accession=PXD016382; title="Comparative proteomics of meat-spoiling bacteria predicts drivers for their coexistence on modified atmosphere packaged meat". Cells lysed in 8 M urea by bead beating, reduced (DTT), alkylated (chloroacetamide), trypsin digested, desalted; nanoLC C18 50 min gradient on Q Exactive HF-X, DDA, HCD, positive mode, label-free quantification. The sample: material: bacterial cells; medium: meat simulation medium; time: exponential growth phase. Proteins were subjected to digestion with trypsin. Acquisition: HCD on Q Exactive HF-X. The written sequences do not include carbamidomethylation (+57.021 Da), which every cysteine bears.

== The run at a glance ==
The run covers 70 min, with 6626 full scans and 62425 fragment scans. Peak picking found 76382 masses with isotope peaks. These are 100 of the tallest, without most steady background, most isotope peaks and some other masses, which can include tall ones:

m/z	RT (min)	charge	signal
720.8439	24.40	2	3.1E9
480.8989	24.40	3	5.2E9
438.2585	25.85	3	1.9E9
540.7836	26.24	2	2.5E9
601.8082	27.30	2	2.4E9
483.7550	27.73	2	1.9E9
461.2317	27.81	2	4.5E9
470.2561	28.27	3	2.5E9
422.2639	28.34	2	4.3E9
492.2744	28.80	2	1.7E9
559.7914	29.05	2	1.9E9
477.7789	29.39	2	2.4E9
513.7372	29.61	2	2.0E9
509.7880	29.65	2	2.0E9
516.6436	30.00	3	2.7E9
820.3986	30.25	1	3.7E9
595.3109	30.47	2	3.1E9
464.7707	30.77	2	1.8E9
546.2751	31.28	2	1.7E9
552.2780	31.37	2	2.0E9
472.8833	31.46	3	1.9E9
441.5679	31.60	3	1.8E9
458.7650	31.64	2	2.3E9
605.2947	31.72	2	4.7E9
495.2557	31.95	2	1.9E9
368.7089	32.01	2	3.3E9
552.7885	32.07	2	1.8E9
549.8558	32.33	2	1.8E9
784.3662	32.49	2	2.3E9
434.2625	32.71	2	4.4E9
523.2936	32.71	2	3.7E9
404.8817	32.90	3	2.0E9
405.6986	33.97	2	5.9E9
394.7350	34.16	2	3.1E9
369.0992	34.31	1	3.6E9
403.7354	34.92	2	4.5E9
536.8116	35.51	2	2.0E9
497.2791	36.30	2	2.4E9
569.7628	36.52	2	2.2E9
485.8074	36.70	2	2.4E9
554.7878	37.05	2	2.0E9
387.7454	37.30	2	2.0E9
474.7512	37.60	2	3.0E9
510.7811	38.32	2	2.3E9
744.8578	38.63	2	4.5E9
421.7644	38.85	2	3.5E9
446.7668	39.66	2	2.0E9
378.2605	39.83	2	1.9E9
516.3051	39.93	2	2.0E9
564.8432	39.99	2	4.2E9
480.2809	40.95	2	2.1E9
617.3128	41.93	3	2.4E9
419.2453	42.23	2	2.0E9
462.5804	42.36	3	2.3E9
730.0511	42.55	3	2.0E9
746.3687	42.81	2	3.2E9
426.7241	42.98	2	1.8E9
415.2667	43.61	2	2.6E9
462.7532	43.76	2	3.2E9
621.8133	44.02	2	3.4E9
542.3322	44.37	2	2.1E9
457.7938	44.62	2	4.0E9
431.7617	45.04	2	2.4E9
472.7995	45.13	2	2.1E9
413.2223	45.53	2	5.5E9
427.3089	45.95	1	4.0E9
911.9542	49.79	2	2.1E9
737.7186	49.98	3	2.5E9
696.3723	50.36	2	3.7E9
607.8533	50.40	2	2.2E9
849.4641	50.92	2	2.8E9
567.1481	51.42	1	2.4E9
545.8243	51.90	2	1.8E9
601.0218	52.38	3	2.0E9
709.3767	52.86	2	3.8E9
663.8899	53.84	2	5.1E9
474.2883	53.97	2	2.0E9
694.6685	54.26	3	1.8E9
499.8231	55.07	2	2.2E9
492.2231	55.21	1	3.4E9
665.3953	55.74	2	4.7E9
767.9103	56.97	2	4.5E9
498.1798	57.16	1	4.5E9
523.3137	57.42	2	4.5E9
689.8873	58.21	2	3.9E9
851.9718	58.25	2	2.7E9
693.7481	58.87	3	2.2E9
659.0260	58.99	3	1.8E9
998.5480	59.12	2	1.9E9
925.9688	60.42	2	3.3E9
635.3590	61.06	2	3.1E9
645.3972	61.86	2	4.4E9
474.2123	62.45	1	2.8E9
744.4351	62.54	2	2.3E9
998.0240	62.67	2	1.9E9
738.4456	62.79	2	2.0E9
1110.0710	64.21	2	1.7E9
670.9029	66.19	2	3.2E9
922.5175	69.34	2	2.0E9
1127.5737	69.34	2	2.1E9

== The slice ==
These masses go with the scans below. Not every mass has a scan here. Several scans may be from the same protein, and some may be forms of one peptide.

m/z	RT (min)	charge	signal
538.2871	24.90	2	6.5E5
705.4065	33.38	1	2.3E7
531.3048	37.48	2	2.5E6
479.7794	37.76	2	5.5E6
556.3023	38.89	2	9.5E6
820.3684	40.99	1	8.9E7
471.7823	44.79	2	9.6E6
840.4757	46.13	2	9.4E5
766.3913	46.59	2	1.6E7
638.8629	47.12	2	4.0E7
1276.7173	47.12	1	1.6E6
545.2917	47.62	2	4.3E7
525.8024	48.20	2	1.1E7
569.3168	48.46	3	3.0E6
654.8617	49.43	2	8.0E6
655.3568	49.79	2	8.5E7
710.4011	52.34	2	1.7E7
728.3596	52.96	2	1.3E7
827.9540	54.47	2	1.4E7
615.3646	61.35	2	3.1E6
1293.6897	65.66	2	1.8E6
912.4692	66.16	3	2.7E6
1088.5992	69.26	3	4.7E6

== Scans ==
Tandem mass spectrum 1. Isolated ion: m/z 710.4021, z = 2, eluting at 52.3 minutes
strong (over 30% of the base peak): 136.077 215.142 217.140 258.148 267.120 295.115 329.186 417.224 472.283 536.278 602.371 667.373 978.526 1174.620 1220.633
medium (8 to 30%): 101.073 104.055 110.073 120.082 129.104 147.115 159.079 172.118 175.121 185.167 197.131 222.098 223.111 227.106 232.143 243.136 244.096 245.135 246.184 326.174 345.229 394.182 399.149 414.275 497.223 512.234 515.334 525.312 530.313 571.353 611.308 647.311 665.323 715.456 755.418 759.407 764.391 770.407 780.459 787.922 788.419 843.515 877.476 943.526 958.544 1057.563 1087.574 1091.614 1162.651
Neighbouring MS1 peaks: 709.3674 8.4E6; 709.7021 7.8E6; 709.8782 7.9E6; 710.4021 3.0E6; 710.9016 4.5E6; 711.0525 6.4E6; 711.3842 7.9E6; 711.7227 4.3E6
Assigned peaks: y1 +K (147.115); y4 +PYE (536.278); y5 +E (665.323); y6 +V (764.391); y7 +L (877.476); y8 +T (978.526); y9 +L (1091.614); y10 +A (1162.651); b2 +TG (159.079); b3 +V (258.148); b4 +A (329.186); y1-H2O (129.104); y5-H2O (647.311); b6-H2O (525.312); int VEP (326.174); imm(Y) (136.077)
Sequence: TGVALTLVEPYEK [confident]
Probably mixed in: MYVCGPTVYNYIHIGNAR/3 at m/z 710.02, with y1 (175.121); b2 (295.115); b3 (394.182); y4 (417.224); y5 (530.313); y6 (667.373); y7 (780.459); y8 (943.526); y9 (1057.563); y10 (1220.633)

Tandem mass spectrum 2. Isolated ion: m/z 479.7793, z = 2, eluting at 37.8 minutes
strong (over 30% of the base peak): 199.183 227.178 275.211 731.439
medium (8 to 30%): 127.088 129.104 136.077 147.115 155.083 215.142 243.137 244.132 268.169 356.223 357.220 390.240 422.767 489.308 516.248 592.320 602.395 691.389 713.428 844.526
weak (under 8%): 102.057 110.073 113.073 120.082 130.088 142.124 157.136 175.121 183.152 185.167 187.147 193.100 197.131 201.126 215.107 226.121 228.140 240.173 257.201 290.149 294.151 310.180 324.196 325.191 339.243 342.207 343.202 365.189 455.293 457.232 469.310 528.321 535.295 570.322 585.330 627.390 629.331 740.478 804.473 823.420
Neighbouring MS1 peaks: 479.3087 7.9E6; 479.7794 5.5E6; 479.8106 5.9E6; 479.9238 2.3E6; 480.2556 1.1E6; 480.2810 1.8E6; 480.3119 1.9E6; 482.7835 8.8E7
Assigned peaks: y1 +K (147.115); y2 +M[Oxidation] (294.151); y3 +A (365.189); y5 +LN (592.320); y6 +V (691.389); y7 +L (804.473); b2 +GP (155.083); b3 +L (268.169); y1-H2O (129.104); y1-NH3 (130.088); y5-CH4SO (528.321); y6-CH4SO (627.390); y7-CH4SO (740.478); a2 (127.088); a3 (240.173)
Sequence: GPLVLNAM[Oxidation]K [confident]
Probably mixed in: LLEIVDKK/2 at m/z 479.31, with b2 (227.178); y2 (275.211); b3 (356.223); y3 (390.240); b4 (469.310); y4 (489.308); y5 (602.395); y6 (731.439); y7 (844.526)

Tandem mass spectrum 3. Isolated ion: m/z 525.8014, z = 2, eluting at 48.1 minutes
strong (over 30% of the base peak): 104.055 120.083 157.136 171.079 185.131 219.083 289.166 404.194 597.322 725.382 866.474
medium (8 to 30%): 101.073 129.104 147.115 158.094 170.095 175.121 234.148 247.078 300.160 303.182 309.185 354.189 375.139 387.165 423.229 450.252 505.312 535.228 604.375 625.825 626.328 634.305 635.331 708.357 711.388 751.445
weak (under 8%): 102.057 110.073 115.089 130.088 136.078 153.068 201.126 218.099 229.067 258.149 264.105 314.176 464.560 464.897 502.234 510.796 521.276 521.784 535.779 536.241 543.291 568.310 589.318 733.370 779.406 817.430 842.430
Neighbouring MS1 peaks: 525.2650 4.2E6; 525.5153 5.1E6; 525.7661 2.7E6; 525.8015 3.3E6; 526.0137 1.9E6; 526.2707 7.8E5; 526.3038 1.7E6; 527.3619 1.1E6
Assigned peaks: y1 +K (147.115); y2 +S (234.148); y6 (604.375); y7 +F (751.445); y8 +D (866.474); b2 +AI (185.131); b3 +D (300.160); y1-H2O (129.104); y1-NH3 (130.088); a2 (157.136); int VGT (258.149); imm(F) (120.083)
Sequence: AIDFVGTISK [confident]

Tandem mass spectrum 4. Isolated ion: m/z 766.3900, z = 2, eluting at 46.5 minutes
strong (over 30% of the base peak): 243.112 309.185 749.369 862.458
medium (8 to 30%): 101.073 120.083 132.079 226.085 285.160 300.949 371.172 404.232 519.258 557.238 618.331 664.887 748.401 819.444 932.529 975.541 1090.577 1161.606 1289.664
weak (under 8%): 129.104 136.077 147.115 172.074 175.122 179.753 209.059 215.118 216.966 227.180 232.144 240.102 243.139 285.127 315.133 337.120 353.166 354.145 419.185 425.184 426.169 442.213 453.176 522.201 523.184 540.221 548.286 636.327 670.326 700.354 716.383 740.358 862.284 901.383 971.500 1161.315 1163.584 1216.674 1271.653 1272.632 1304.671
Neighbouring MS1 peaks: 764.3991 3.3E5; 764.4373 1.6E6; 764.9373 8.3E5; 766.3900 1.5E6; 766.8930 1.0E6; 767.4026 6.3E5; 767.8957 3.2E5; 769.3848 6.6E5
Assigned peaks: y1 +R (175.122); y2 +G (232.144); y4 +TA (404.232); y5 +D (519.258); y6 +V (618.331); y7 +M (749.369); y8 +L (862.458); y9 +I (975.541); y10 +D (1090.577); y11 +A (1161.606); y12 +Q (1289.664); b2 +NQ (243.112); b3 +Q (371.172); b4 +A (442.213); b5 +D (557.238); b6 +I (670.326); y12-H2O (1271.653); y12-NH3 (1272.632); y12-H2O++ (636.327); y13-H2O++ (700.354); b2-NH3 (226.085); b3-H2O (353.166); b3-NH3 (354.145); b4-NH3 (425.184); b5-NH3 (540.221); a2 (215.118); int IL (227.180); int QAD (315.133); imm(Q) (101.073)
Sequence: NQQADILMVDTAGR [confident]

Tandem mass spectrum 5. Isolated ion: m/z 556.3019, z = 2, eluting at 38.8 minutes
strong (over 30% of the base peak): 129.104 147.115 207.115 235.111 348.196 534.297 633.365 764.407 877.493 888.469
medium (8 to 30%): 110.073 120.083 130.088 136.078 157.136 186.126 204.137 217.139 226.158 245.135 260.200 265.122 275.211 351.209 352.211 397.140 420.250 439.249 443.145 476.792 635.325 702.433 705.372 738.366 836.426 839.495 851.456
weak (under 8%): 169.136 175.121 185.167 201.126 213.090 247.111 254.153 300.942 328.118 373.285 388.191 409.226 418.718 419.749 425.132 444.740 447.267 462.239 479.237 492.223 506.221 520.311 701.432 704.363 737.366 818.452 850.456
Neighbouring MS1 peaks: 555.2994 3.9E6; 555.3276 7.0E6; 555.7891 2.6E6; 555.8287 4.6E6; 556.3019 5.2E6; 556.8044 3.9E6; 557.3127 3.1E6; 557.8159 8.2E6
Assigned peaks: y1 +K (147.115); y2 +K (275.211); y5 +SGD (534.297); y6 +V (633.365); y7 +M (764.407); y8 +L (877.493); y8++ (439.249); b2 +SF (235.111); b3 +L (348.196); b4 +M (479.237); y1-H2O (129.104); y1-NH3 (130.088); a2 (207.115); int LM-CO (217.139); int LM (245.135); int SGDK (388.191); imm(F) (120.083)
Sequence: SFLMVSGDKK [confident]

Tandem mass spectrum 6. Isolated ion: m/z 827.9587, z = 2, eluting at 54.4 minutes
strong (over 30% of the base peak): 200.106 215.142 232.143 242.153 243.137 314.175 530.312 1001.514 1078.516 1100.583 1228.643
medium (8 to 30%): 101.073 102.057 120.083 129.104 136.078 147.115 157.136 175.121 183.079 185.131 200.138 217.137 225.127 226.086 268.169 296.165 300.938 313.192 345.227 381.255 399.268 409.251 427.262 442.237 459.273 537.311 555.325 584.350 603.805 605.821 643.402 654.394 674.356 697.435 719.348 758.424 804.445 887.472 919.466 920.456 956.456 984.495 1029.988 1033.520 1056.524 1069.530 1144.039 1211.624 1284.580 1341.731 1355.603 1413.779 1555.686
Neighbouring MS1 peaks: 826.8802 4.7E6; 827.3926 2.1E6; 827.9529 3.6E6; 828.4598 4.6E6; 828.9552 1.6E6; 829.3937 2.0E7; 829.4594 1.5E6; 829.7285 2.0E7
Assigned peaks: y1 +R (175.121); y2 +G (232.143); y3 +I (345.227); y4 +N (459.273); y5 +A (530.312); y6 +I (643.402); y7 +D (758.424); y8 +E (887.472); y9 +N (1001.514); y10 +V (1100.583); y11 +Q (1228.643); y12 +L (1341.731); b2 +EL (243.137); b3 +A (314.175); b4 +L (427.262); b5 +Q (555.325); b6 +V (654.394); y9-NH3 (984.495); y11-NH3 (1211.624); y11-H2O++ (605.821); b2-H2O (225.127); b3-H2O (296.165); b4-H2O (409.251); b5-H2O (537.311); a1 (102.057); a2 (215.142); a4 (399.268); int LA-CO (157.136); int LA (185.131); int LQ (242.153); int ALQ (313.192); imm(Q) (101.073)
Sequence: ELALQVNEDIANIGR [fairly confident]

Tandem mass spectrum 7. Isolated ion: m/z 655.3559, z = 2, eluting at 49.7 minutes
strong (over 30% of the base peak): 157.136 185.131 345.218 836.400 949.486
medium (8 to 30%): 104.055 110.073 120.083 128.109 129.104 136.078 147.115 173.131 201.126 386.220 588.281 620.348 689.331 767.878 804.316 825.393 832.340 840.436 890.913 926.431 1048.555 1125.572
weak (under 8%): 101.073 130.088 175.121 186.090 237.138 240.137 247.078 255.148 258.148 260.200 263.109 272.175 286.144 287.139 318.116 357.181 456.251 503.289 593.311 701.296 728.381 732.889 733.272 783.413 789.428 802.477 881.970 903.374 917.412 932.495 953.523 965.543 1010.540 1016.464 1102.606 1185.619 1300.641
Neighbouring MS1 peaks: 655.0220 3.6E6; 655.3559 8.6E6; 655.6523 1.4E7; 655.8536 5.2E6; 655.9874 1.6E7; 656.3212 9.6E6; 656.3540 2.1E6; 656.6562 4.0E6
Assigned peaks: y1 +K (147.115); y3 +PT (345.218); y5 +FQ (620.348); y6 +Y (783.413); y7 +G (840.436); y8 +L (953.523); y9 +G (1010.540); y10 +N[Deamidated] (1125.572); b2 +AL (185.131); b4 +N[Deamidated]G (357.181); y1-H2O (129.104); y1-NH3 (130.088); y4-NH3 (456.251); a2 (157.136); int LN[Deamidated]G (286.144); imm(Q) (101.073); imm(F) (120.083); imm(Y) (136.078)
Sequence: ALN[Deamidated]GLGYFQPTK [confident]

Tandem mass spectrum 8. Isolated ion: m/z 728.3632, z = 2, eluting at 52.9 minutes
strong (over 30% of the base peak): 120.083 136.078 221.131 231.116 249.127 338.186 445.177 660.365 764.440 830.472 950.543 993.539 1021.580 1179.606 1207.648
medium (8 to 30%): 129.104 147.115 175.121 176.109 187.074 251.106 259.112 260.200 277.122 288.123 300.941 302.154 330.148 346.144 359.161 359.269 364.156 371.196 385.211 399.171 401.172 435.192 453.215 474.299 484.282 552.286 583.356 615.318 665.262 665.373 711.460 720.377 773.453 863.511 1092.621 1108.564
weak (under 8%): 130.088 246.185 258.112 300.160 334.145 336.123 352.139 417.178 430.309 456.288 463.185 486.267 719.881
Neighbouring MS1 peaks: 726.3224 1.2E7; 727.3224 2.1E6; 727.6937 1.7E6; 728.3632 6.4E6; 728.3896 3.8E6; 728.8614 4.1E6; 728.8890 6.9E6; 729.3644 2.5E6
Assigned peaks: y1 +K (147.115); y2 +L (260.200); y3 +V (359.269); y4 +D (474.299); y6 +GE (660.365); y7 +I (773.453); y8 +G (830.472); y9 +Y (993.539); y10 +D (1108.564); y11 +A (1179.606); b2 +EF (277.122); b4 +AD (463.185); y1-H2O (129.104); y1-NH3 (130.088); y4-H2O (456.288); b2-H2O (259.112); b3-H2O (330.148); b4-H2O (445.177); b6-H2O (665.262); a2 (249.127); int AD (187.074); int IGE (300.160); int FAD (334.145); int DYG (336.123); int GEDV (401.172); imm(F) (120.083); imm(Y) (136.078)
Sequence: EFADYGIGEDVLK [confident]
Probably mixed in: FTDAASVVIVDYR/2 at m/z 728.39, with y1 (175.121); y2 (338.186); b3 (364.156); b4 (435.192); y3 (453.215); y4 (552.286); y5 (665.373); y6 (764.440); y7 (863.511); y8 (950.543); y9 (1021.580); y10 (1092.621); y11 (1207.648)

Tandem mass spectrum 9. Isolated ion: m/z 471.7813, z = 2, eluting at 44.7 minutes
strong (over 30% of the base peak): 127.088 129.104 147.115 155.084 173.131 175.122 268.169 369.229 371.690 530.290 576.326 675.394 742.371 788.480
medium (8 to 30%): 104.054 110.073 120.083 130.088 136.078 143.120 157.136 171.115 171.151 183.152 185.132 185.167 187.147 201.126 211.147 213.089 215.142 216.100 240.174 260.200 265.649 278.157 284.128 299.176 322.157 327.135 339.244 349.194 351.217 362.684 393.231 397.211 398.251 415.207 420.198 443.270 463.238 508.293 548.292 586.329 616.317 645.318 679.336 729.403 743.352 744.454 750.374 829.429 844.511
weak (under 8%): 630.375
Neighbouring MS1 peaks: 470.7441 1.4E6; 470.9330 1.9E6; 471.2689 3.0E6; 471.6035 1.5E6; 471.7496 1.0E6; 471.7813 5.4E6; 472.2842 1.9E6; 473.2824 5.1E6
Relative to scan 2, the neutral mass is about 16.00 Da lighter. Shared peaks include that scan's b2, b3 and y1. Shifted by that mass: that scan's y2 to 278.157, y3 to 349.194, y5 to 576.326, y6 to 675.394, y7 to 788.480.
Assigned peaks: y1 +K (147.115); y2 +M (278.157); y3 +A (349.194); y4 +N (463.238); y5 +L (576.326); y6 +V (675.394); y7 +L (788.480); y8++ +P (443.270); b2 +GP (155.084); b3 +L (268.169); y1-H2O (129.104); y1-NH3 (130.088); a2 (127.088); a3 (240.174); int LNA (299.176); imm(M) (104.054)
Sequence: GPLVLNAMK [confident]

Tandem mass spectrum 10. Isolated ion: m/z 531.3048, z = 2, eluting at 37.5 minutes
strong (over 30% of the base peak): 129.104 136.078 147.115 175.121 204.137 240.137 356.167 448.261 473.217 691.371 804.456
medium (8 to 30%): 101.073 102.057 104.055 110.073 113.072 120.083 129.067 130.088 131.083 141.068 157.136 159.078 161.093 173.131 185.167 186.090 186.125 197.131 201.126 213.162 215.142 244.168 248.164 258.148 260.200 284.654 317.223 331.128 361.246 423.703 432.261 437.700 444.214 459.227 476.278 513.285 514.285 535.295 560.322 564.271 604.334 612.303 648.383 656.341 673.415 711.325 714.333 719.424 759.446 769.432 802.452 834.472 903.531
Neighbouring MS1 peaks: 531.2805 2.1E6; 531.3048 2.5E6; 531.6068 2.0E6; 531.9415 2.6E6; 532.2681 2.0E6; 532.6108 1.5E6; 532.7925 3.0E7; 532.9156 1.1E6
Assigned peaks: y1 +K (147.115); y2 +T (248.164); y3 +I (361.246); y4 +D (476.278); y5 +Q (604.334); y6 +S (691.371); y7 +L (804.456); y8 +V (903.531); b2 +GT (159.078); b3 +V (258.148); y1-H2O (129.104); y1-NH3 (130.088); b2-H2O (141.068); b3-H2O (240.137); a2 (131.083); int SQD (331.128); int LSQD (444.214); imm(Q) (101.073)
Sequence: GTVLSQDITK [confident]
Probably mixed in: TSNRHDYALSPFGK/3 at m/z 531.61, with y2 (204.137); y4 (448.261); y5 (535.295); y6 (648.383); b6 (711.325)

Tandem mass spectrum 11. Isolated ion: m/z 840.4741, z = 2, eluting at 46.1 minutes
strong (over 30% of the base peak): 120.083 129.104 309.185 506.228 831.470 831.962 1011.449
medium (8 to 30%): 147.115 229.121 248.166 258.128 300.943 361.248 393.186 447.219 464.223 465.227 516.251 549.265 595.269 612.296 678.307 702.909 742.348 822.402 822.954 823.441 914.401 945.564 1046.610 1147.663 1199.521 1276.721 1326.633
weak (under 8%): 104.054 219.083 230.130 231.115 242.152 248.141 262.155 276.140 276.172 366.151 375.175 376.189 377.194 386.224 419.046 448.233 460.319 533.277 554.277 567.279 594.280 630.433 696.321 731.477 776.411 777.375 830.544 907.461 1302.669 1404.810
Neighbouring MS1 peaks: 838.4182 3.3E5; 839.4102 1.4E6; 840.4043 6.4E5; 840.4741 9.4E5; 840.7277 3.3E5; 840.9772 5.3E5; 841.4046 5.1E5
Assigned peaks: y1 +K (147.115); y2 +T (248.166); y3 +L (361.248); y4 +V (460.319); y6 +GL (630.433); y7 +T (731.477); y8 +V (830.544); y9 +D (945.564); y10 +T (1046.610); y11 +T (1147.663); y12 +E (1276.721); y13 +K (1404.810); y13++ (702.909); b2 +QF (276.140); b4 +KE (533.277); b10++ (554.277); y1-H2O (129.104); b2-H2O (258.128); b3-H2O (386.224); b4-NH3 (516.251); b12-NH3 (1302.669); a2 (248.141); p-H2O++ (831.470); p-NH3++ (831.962); imm(F) (120.083)
Sequence: QFKETTDVTGLVLTK [confident]
Probably mixed in: FKPNSGELGNGAFGMPGDYTSESR/3 at m/z 840.06, with y2 (262.155); b2 (276.172); y6 (742.348); y8 (914.401); y9 (1011.449); y11 (1199.521)

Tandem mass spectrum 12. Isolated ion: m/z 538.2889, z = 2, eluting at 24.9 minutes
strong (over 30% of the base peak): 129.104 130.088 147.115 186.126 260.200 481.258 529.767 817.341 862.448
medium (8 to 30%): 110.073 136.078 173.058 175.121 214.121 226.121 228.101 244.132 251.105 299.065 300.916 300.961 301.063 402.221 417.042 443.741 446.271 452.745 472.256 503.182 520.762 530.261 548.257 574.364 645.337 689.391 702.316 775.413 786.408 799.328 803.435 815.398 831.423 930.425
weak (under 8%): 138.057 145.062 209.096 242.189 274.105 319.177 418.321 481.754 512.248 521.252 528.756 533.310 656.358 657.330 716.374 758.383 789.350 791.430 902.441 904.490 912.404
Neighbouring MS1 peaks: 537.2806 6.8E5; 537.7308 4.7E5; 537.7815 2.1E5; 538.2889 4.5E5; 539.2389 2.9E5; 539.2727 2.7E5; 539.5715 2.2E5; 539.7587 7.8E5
Assigned peaks: y1 +R (175.121); y3 +SG (319.177); y5 +TI (533.310); y8 +GGQ (775.413); y9 +S (862.448); y10++ +V (481.258); b2 +NV (214.121); y8-NH3 (758.383); y10-H2O++ (472.256); a2 (186.126); p-NH3++ (529.767); int VSG-H2O (226.121); int VSG (244.132)
Sequence: NVSGGQTISGR [leaning]

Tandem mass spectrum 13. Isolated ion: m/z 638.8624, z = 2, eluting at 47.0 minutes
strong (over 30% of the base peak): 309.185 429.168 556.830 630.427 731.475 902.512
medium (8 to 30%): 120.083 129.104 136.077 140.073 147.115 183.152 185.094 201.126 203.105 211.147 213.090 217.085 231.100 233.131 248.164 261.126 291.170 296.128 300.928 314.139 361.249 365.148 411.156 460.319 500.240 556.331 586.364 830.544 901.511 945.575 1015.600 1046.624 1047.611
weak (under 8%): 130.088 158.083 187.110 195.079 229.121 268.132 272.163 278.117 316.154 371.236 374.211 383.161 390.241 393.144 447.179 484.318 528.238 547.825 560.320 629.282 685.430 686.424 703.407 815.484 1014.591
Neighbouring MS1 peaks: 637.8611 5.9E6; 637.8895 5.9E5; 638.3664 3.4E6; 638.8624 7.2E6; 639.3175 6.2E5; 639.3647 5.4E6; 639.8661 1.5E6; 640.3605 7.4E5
Against scan 11, the neutral mass is about 403.22 Da lighter. Shared peaks include scan 11's y2, y3, y4, y6, y7, y8, y9 and y10.
Assigned peaks: y1 +K (147.115); y2 +T (248.164); y3 +L (361.249); y4 +V (460.319); y6 +GL (630.427); y7 +T (731.475); y8 +V (830.544); y9 +D (945.575); y10 +T (1046.624); b2 +ET (231.100); b4 +TD (447.179); y1-H2O (129.104); y1-NH3 (130.088); b2-H2O (213.090); b3-H2O (314.139); b4-H2O (429.168); b5-H2O (528.238); b6-H2O (629.282); a2 (203.105); int TGL (272.163); int TDV (316.154); int VTGL (371.236)
Sequence: ETTDVTGLVLTK [confident]
Probably mixed in: YPLSEVPVVGSK/2 at m/z 637.86, with b2 (261.126); y3 (291.170); b3 (374.211); y4 (390.241); y6 (586.364); y7 (685.430); y9 (901.511); y10 (1014.591)

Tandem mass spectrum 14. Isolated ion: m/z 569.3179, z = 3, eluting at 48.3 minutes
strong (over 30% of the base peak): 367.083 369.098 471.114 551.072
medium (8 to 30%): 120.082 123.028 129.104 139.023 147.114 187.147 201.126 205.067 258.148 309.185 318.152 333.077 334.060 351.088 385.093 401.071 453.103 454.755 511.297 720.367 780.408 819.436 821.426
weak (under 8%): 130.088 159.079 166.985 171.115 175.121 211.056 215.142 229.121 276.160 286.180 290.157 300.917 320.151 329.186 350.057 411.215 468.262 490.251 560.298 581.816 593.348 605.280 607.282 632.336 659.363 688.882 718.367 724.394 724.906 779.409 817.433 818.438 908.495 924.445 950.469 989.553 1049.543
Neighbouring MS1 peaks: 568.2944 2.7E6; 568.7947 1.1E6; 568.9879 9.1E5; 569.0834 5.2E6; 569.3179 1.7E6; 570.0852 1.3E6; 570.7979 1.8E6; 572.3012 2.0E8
Assigned peaks: y1 +R (175.121); y6 (821.426); y6++ (411.215); y7 +E (950.469); y8 +V (1049.543); y9++ +L (581.816); y10++ +T (632.336); y11++ +L (688.882); b2 +TG (159.079); b3 +V (258.148); b4 +A (329.186)
Sequence: TGVALTLVEPYEKER with an M+1 precursor [fairly confident]

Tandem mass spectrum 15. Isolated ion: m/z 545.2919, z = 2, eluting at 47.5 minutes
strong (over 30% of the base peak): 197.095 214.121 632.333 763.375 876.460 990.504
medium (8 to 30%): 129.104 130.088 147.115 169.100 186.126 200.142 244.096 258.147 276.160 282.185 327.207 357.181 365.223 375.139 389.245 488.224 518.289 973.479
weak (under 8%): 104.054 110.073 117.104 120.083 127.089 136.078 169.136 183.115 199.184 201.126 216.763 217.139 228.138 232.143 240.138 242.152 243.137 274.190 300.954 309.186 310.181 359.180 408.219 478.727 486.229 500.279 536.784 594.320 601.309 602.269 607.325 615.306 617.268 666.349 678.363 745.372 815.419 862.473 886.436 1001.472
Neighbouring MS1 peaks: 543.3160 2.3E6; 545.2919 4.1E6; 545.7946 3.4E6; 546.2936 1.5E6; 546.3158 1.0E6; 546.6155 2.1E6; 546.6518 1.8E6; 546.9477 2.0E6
Assigned peaks: y1 +K (147.115); y2 +E (276.160); y3 +L (389.245); y4 +E (518.289); y5 +N (632.333); y6 +M (763.375); y7 +L (876.460); y8 +N (990.504); b2 +VN (214.121); b3 +L (327.207); y1-H2O (129.104); y1-NH3 (130.088); y2-H2O (258.147); y4-H2O (500.279); y5-NH3 (615.306); y6-H2O (745.372); y8-NH3 (973.479); b2-NH3 (197.095); b3-NH3 (310.181); a2 (186.126); int NL-CO (200.142); int NL (228.138); int EL (243.137); int NE (244.096); int NEL (357.181); int NLM (359.180); int MNE (375.139); int NELE (486.229); int LMNE (488.224); imm(M) (104.054)
Sequence: VNLMNELEK [confident]

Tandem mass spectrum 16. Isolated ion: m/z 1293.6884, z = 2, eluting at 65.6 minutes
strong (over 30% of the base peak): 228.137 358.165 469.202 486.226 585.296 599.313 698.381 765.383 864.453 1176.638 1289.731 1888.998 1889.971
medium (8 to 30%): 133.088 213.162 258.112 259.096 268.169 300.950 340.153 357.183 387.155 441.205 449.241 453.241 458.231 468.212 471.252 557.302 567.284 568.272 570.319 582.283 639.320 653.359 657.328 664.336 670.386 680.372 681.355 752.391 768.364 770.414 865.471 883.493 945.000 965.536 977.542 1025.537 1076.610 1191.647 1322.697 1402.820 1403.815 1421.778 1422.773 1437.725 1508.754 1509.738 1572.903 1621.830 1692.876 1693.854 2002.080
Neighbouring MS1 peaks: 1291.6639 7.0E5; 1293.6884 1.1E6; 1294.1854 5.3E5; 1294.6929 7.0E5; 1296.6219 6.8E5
Assigned peaks: y5 (449.241); y7 +SQ (664.336); y8 +T (765.383); y9 +V (864.453); y10 +I (977.542); y11 +V (1076.610); y12 +D (1191.647); y15 +ADM (1508.754); y16 +L (1621.830); y17 +A (1692.876); y19 +PV (1888.998); y19++ (945.000); y20 +I (2002.080); b2 +VQ (228.137); b3 +E (357.183); b4 +E (486.226); b5 +V (585.296); b6 +I (698.381); b9 +PVA (965.536); b3-NH3 (340.153); b4-H2O (468.212); b4-NH3 (469.202); b5-H2O (567.284); b5-NH3 (568.272); b6-H2O (680.372); b6-NH3 (681.355); a4 (458.231); a5 (557.302); a6 (670.386); int VI (213.162); int QE (258.112); int EE (259.096); int PVA (268.169); int EEV (358.165); int QEE (387.155); int EEVI (471.252)
Sequence: VQEEVIPVALADMDVIVTSQTGSGK [confident]

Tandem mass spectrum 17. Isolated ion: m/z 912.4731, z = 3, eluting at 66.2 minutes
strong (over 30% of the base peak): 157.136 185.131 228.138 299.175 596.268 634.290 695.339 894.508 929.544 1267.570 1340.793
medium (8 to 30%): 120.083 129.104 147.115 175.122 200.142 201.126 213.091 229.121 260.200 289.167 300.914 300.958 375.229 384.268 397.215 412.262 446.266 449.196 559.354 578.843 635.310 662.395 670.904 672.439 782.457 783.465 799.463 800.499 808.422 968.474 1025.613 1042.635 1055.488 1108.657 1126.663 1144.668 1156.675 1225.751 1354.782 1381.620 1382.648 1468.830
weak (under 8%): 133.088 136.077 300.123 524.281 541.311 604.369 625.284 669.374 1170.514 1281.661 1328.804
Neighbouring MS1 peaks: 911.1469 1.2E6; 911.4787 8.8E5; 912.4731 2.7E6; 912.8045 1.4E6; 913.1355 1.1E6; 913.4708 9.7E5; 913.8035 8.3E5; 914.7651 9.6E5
Assigned peaks: y1 +R (175.122); y2 +N (289.167); y3 +C (449.196); y4 +F (596.268); y5 +V (695.339); y6 +I (808.422); y8 +SC (1055.488); y9 +D (1170.514); y10 +P (1267.570); y10++ (634.290); y11 +N (1381.620); b9 (1025.613); b10 +T (1126.663); b11 +V (1225.751); b12 +E (1354.782); b13 +N (1468.830); y10-H2O++ (625.284); b10-H2O (1108.657); b11-H2O++ (604.369); b12-NH3++ (669.374); int PDS (300.123); imm(F) (120.083)
Sequence: KMPTLLDLLTVENPDSCIVFCNR [confident]

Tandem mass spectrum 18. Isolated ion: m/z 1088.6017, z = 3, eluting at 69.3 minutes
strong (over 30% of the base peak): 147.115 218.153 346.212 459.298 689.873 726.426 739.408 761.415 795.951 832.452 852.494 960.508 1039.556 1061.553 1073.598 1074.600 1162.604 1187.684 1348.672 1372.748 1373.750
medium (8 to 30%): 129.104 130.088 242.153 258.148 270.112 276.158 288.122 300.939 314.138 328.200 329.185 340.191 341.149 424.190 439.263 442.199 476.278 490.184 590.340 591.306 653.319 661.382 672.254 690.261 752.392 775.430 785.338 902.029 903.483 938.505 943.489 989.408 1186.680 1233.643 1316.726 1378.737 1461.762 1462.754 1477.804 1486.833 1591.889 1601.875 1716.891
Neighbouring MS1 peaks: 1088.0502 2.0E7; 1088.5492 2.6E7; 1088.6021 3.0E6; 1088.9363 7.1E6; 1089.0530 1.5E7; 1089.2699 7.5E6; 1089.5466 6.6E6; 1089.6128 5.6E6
Assigned peaks: y1 +K (147.115); y2 +A (218.153); y3 +Q (346.212); y4 +L (459.298); y5 +M (590.340); y6 +A (661.382); y7 +N (775.430); y8 +Q (903.483); y9 +G (960.508); y10 +T (1061.553); y11 +T (1162.604); y12 +A (1233.643); y13 +D (1348.672); y14 +L (1461.762); b6 (726.426); b8 +PD (938.505); b9 +T (1039.556); b12 +PLE (1378.737); b12++ (689.873); b13 +V (1477.804); b13++ (739.408); b14++ +L (795.951); b15++ +L (852.494); b16++ +V (902.029); y1-H2O (129.104); y1-NH3 (130.088); y3-H2O (328.200); y3-NH3 (329.185); int LQ (242.153); int PDT (314.138); int ELP (340.191); int PLEV (439.263); int PDTPLE (653.319); y14 isotope (1462.754)
Sequence: VIDRELPDTPLEVLLVLDATTGQNAMLQAK [confident]
Probably mixed in: EASATDDLGEILQAGLDSIEK/2 at m/z 1088.05, with y2 (276.158); b3 (288.122); y4 (476.278); y5 (591.306); y7 (761.415); y8 (832.452); y10 (1073.598); y11 (1186.680); y13 (1372.748)

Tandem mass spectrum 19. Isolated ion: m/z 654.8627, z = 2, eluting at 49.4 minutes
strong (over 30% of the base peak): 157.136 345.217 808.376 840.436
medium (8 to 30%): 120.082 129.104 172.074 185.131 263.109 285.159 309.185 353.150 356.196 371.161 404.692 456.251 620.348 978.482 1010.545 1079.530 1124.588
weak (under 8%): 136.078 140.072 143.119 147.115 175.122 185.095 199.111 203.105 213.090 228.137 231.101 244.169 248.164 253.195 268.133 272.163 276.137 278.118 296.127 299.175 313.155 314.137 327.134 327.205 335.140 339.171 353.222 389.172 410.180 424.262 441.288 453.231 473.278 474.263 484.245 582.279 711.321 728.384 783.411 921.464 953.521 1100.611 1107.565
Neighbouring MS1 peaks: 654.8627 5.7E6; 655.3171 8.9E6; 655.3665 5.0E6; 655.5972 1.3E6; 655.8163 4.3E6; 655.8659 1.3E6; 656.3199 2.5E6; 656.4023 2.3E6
Compared with scan 7, this peptide measures about 0.99 Da lighter. Recurring here: scan 7's b2, y1, y3, y5, y6, y7, y8 and y9. Moved by the same mass: scan 7's b4 to 356.196, y10 to 1124.588.
Assigned peaks: y1 +K (147.115); y2 +T (248.164); y3 +P (345.217); y4 +Q (473.278); y5 +F (620.348); y6 +Y (783.411); y7 +G (840.436); y8 +L (953.521); y9 +G (1010.545); y10 +N (1124.588); b2 +AL (185.131); b3 +N (299.175); b4 +G (356.196); y1-H2O (129.104); y3-H2O (327.205); y4-NH3 (456.251); y10-NH3 (1107.565); b4-NH3 (339.171); a2 (157.136); int NG (172.074); int PT (199.111); int LN (228.137); int FQ (276.137); int LNG (285.159); imm(F) (120.082); imm(Y) (136.078)
Sequence: ALNGLGYFQPTK [confident]
Probably mixed in: ETTGLPEEFMR/2 at m/z 655.32, with y1 (175.122); b2 (231.101); b4 (389.172); y3 (453.231); y4 (582.279); y5 (711.321); y6 (808.376); y7 (921.464); y8 (978.482); y9 (1079.530)

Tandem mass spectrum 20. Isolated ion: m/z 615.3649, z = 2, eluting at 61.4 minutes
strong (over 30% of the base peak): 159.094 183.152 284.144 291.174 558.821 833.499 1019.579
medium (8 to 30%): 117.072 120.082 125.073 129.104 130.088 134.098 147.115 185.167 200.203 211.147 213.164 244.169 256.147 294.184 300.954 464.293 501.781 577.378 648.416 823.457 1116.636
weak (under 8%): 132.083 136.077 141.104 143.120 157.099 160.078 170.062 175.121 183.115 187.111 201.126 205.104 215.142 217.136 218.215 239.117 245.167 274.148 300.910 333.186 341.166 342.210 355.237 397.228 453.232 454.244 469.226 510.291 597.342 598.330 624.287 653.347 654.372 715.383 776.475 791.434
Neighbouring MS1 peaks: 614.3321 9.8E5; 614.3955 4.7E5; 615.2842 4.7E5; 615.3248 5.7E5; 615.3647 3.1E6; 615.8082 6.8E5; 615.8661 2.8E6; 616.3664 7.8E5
Assigned peaks: y1 +K (147.115); y2 +F (294.184); y4 +GL (464.293); y5 +L (577.378); y6 +A (648.416); y7 +Q (776.475); y8 +G (833.499); y9 +W (1019.579); y9++ (510.291); y10 +P (1116.636); y10++ (558.821); b2 +LP (211.147); b3 +W (397.228); b6 +GQA (653.347); b8 +LG (823.457); y1-H2O (129.104); y1-NH3 (130.088); y9-NH3++ (501.781); a2 (183.152); int PW-CO (256.147); int PW (284.144); int PWG (341.166); int ALGL (355.237); int PWGQ (469.226); imm(F) (120.082); imm(W) (159.094)
Sequence: LPWGQALGLFK [confident]

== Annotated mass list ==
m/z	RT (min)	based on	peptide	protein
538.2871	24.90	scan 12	NVSGGQTISGR (uncertain)	DNA alkylation repair protein (A0AAW9K4K0), if the peptide is right
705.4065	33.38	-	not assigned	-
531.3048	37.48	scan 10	GTVLSQDITK	dbpA
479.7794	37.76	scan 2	GPLVLNAM[Oxidation]K	dbpA
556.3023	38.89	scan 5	SFLMVSGDKK	dbpA
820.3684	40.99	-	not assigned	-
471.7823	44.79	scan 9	GPLVLNAMK	dbpA
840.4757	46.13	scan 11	QFKETTDVTGLVLTK	ftsY
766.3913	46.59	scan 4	NQQADILMVDTAGR	ftsY
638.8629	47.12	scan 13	ETTDVTGLVLTK	ftsY
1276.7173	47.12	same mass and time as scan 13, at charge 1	ETTDVTGLVLTK	ftsY
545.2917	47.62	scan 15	VNLMNELEK	ftsY
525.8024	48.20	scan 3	AIDFVGTISK	dbpA
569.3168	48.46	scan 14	TGVALTLVEPYEKER with an M+1 precursor	dbpA
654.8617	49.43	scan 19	ALNGLGYFQPTK	dbpA
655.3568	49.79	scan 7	ALN[Deamidated]GLGYFQPTK	dbpA
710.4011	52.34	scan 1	TGVALTLVEPYEK	dbpA
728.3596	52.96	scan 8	EFADYGIGEDVLK	dbpA
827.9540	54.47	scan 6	ELALQVNEDIANIGR	dbpA
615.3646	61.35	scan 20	LPWGQALGLFK	DNA alkylation repair protein (A0AAW9K4K0)
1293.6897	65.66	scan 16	VQEEVIPVALADMDVIVTSQTGSGK	dbpA
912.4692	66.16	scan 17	KMPTLLDLLTVENPDSCIVFCNR	dbpA
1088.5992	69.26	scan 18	VIDRELPDTPLEVLLVLDATTGQNAMLQAK	ftsY

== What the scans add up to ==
- Scans 1, 2, 3, 5, 6, 7, 8, 9, 10, 14, 16, 17 and 19: 11 peptides of ATP-dependent RNA helicase DbpA (dbpA, A0AAW9K190). These scans cover residues 5-54, 83-97, 221-252, 340-354, 399-408, 421-430 and 458-466 of its 483 residues.
- Scans 4, 11, 13, 15 and 18: 5 peptides of Signal recognition particle receptor FtsY (ftsY, A0AAW9JYK7). These scans cover residues 203-216, 221-229 and 233-277 of its 331 residues.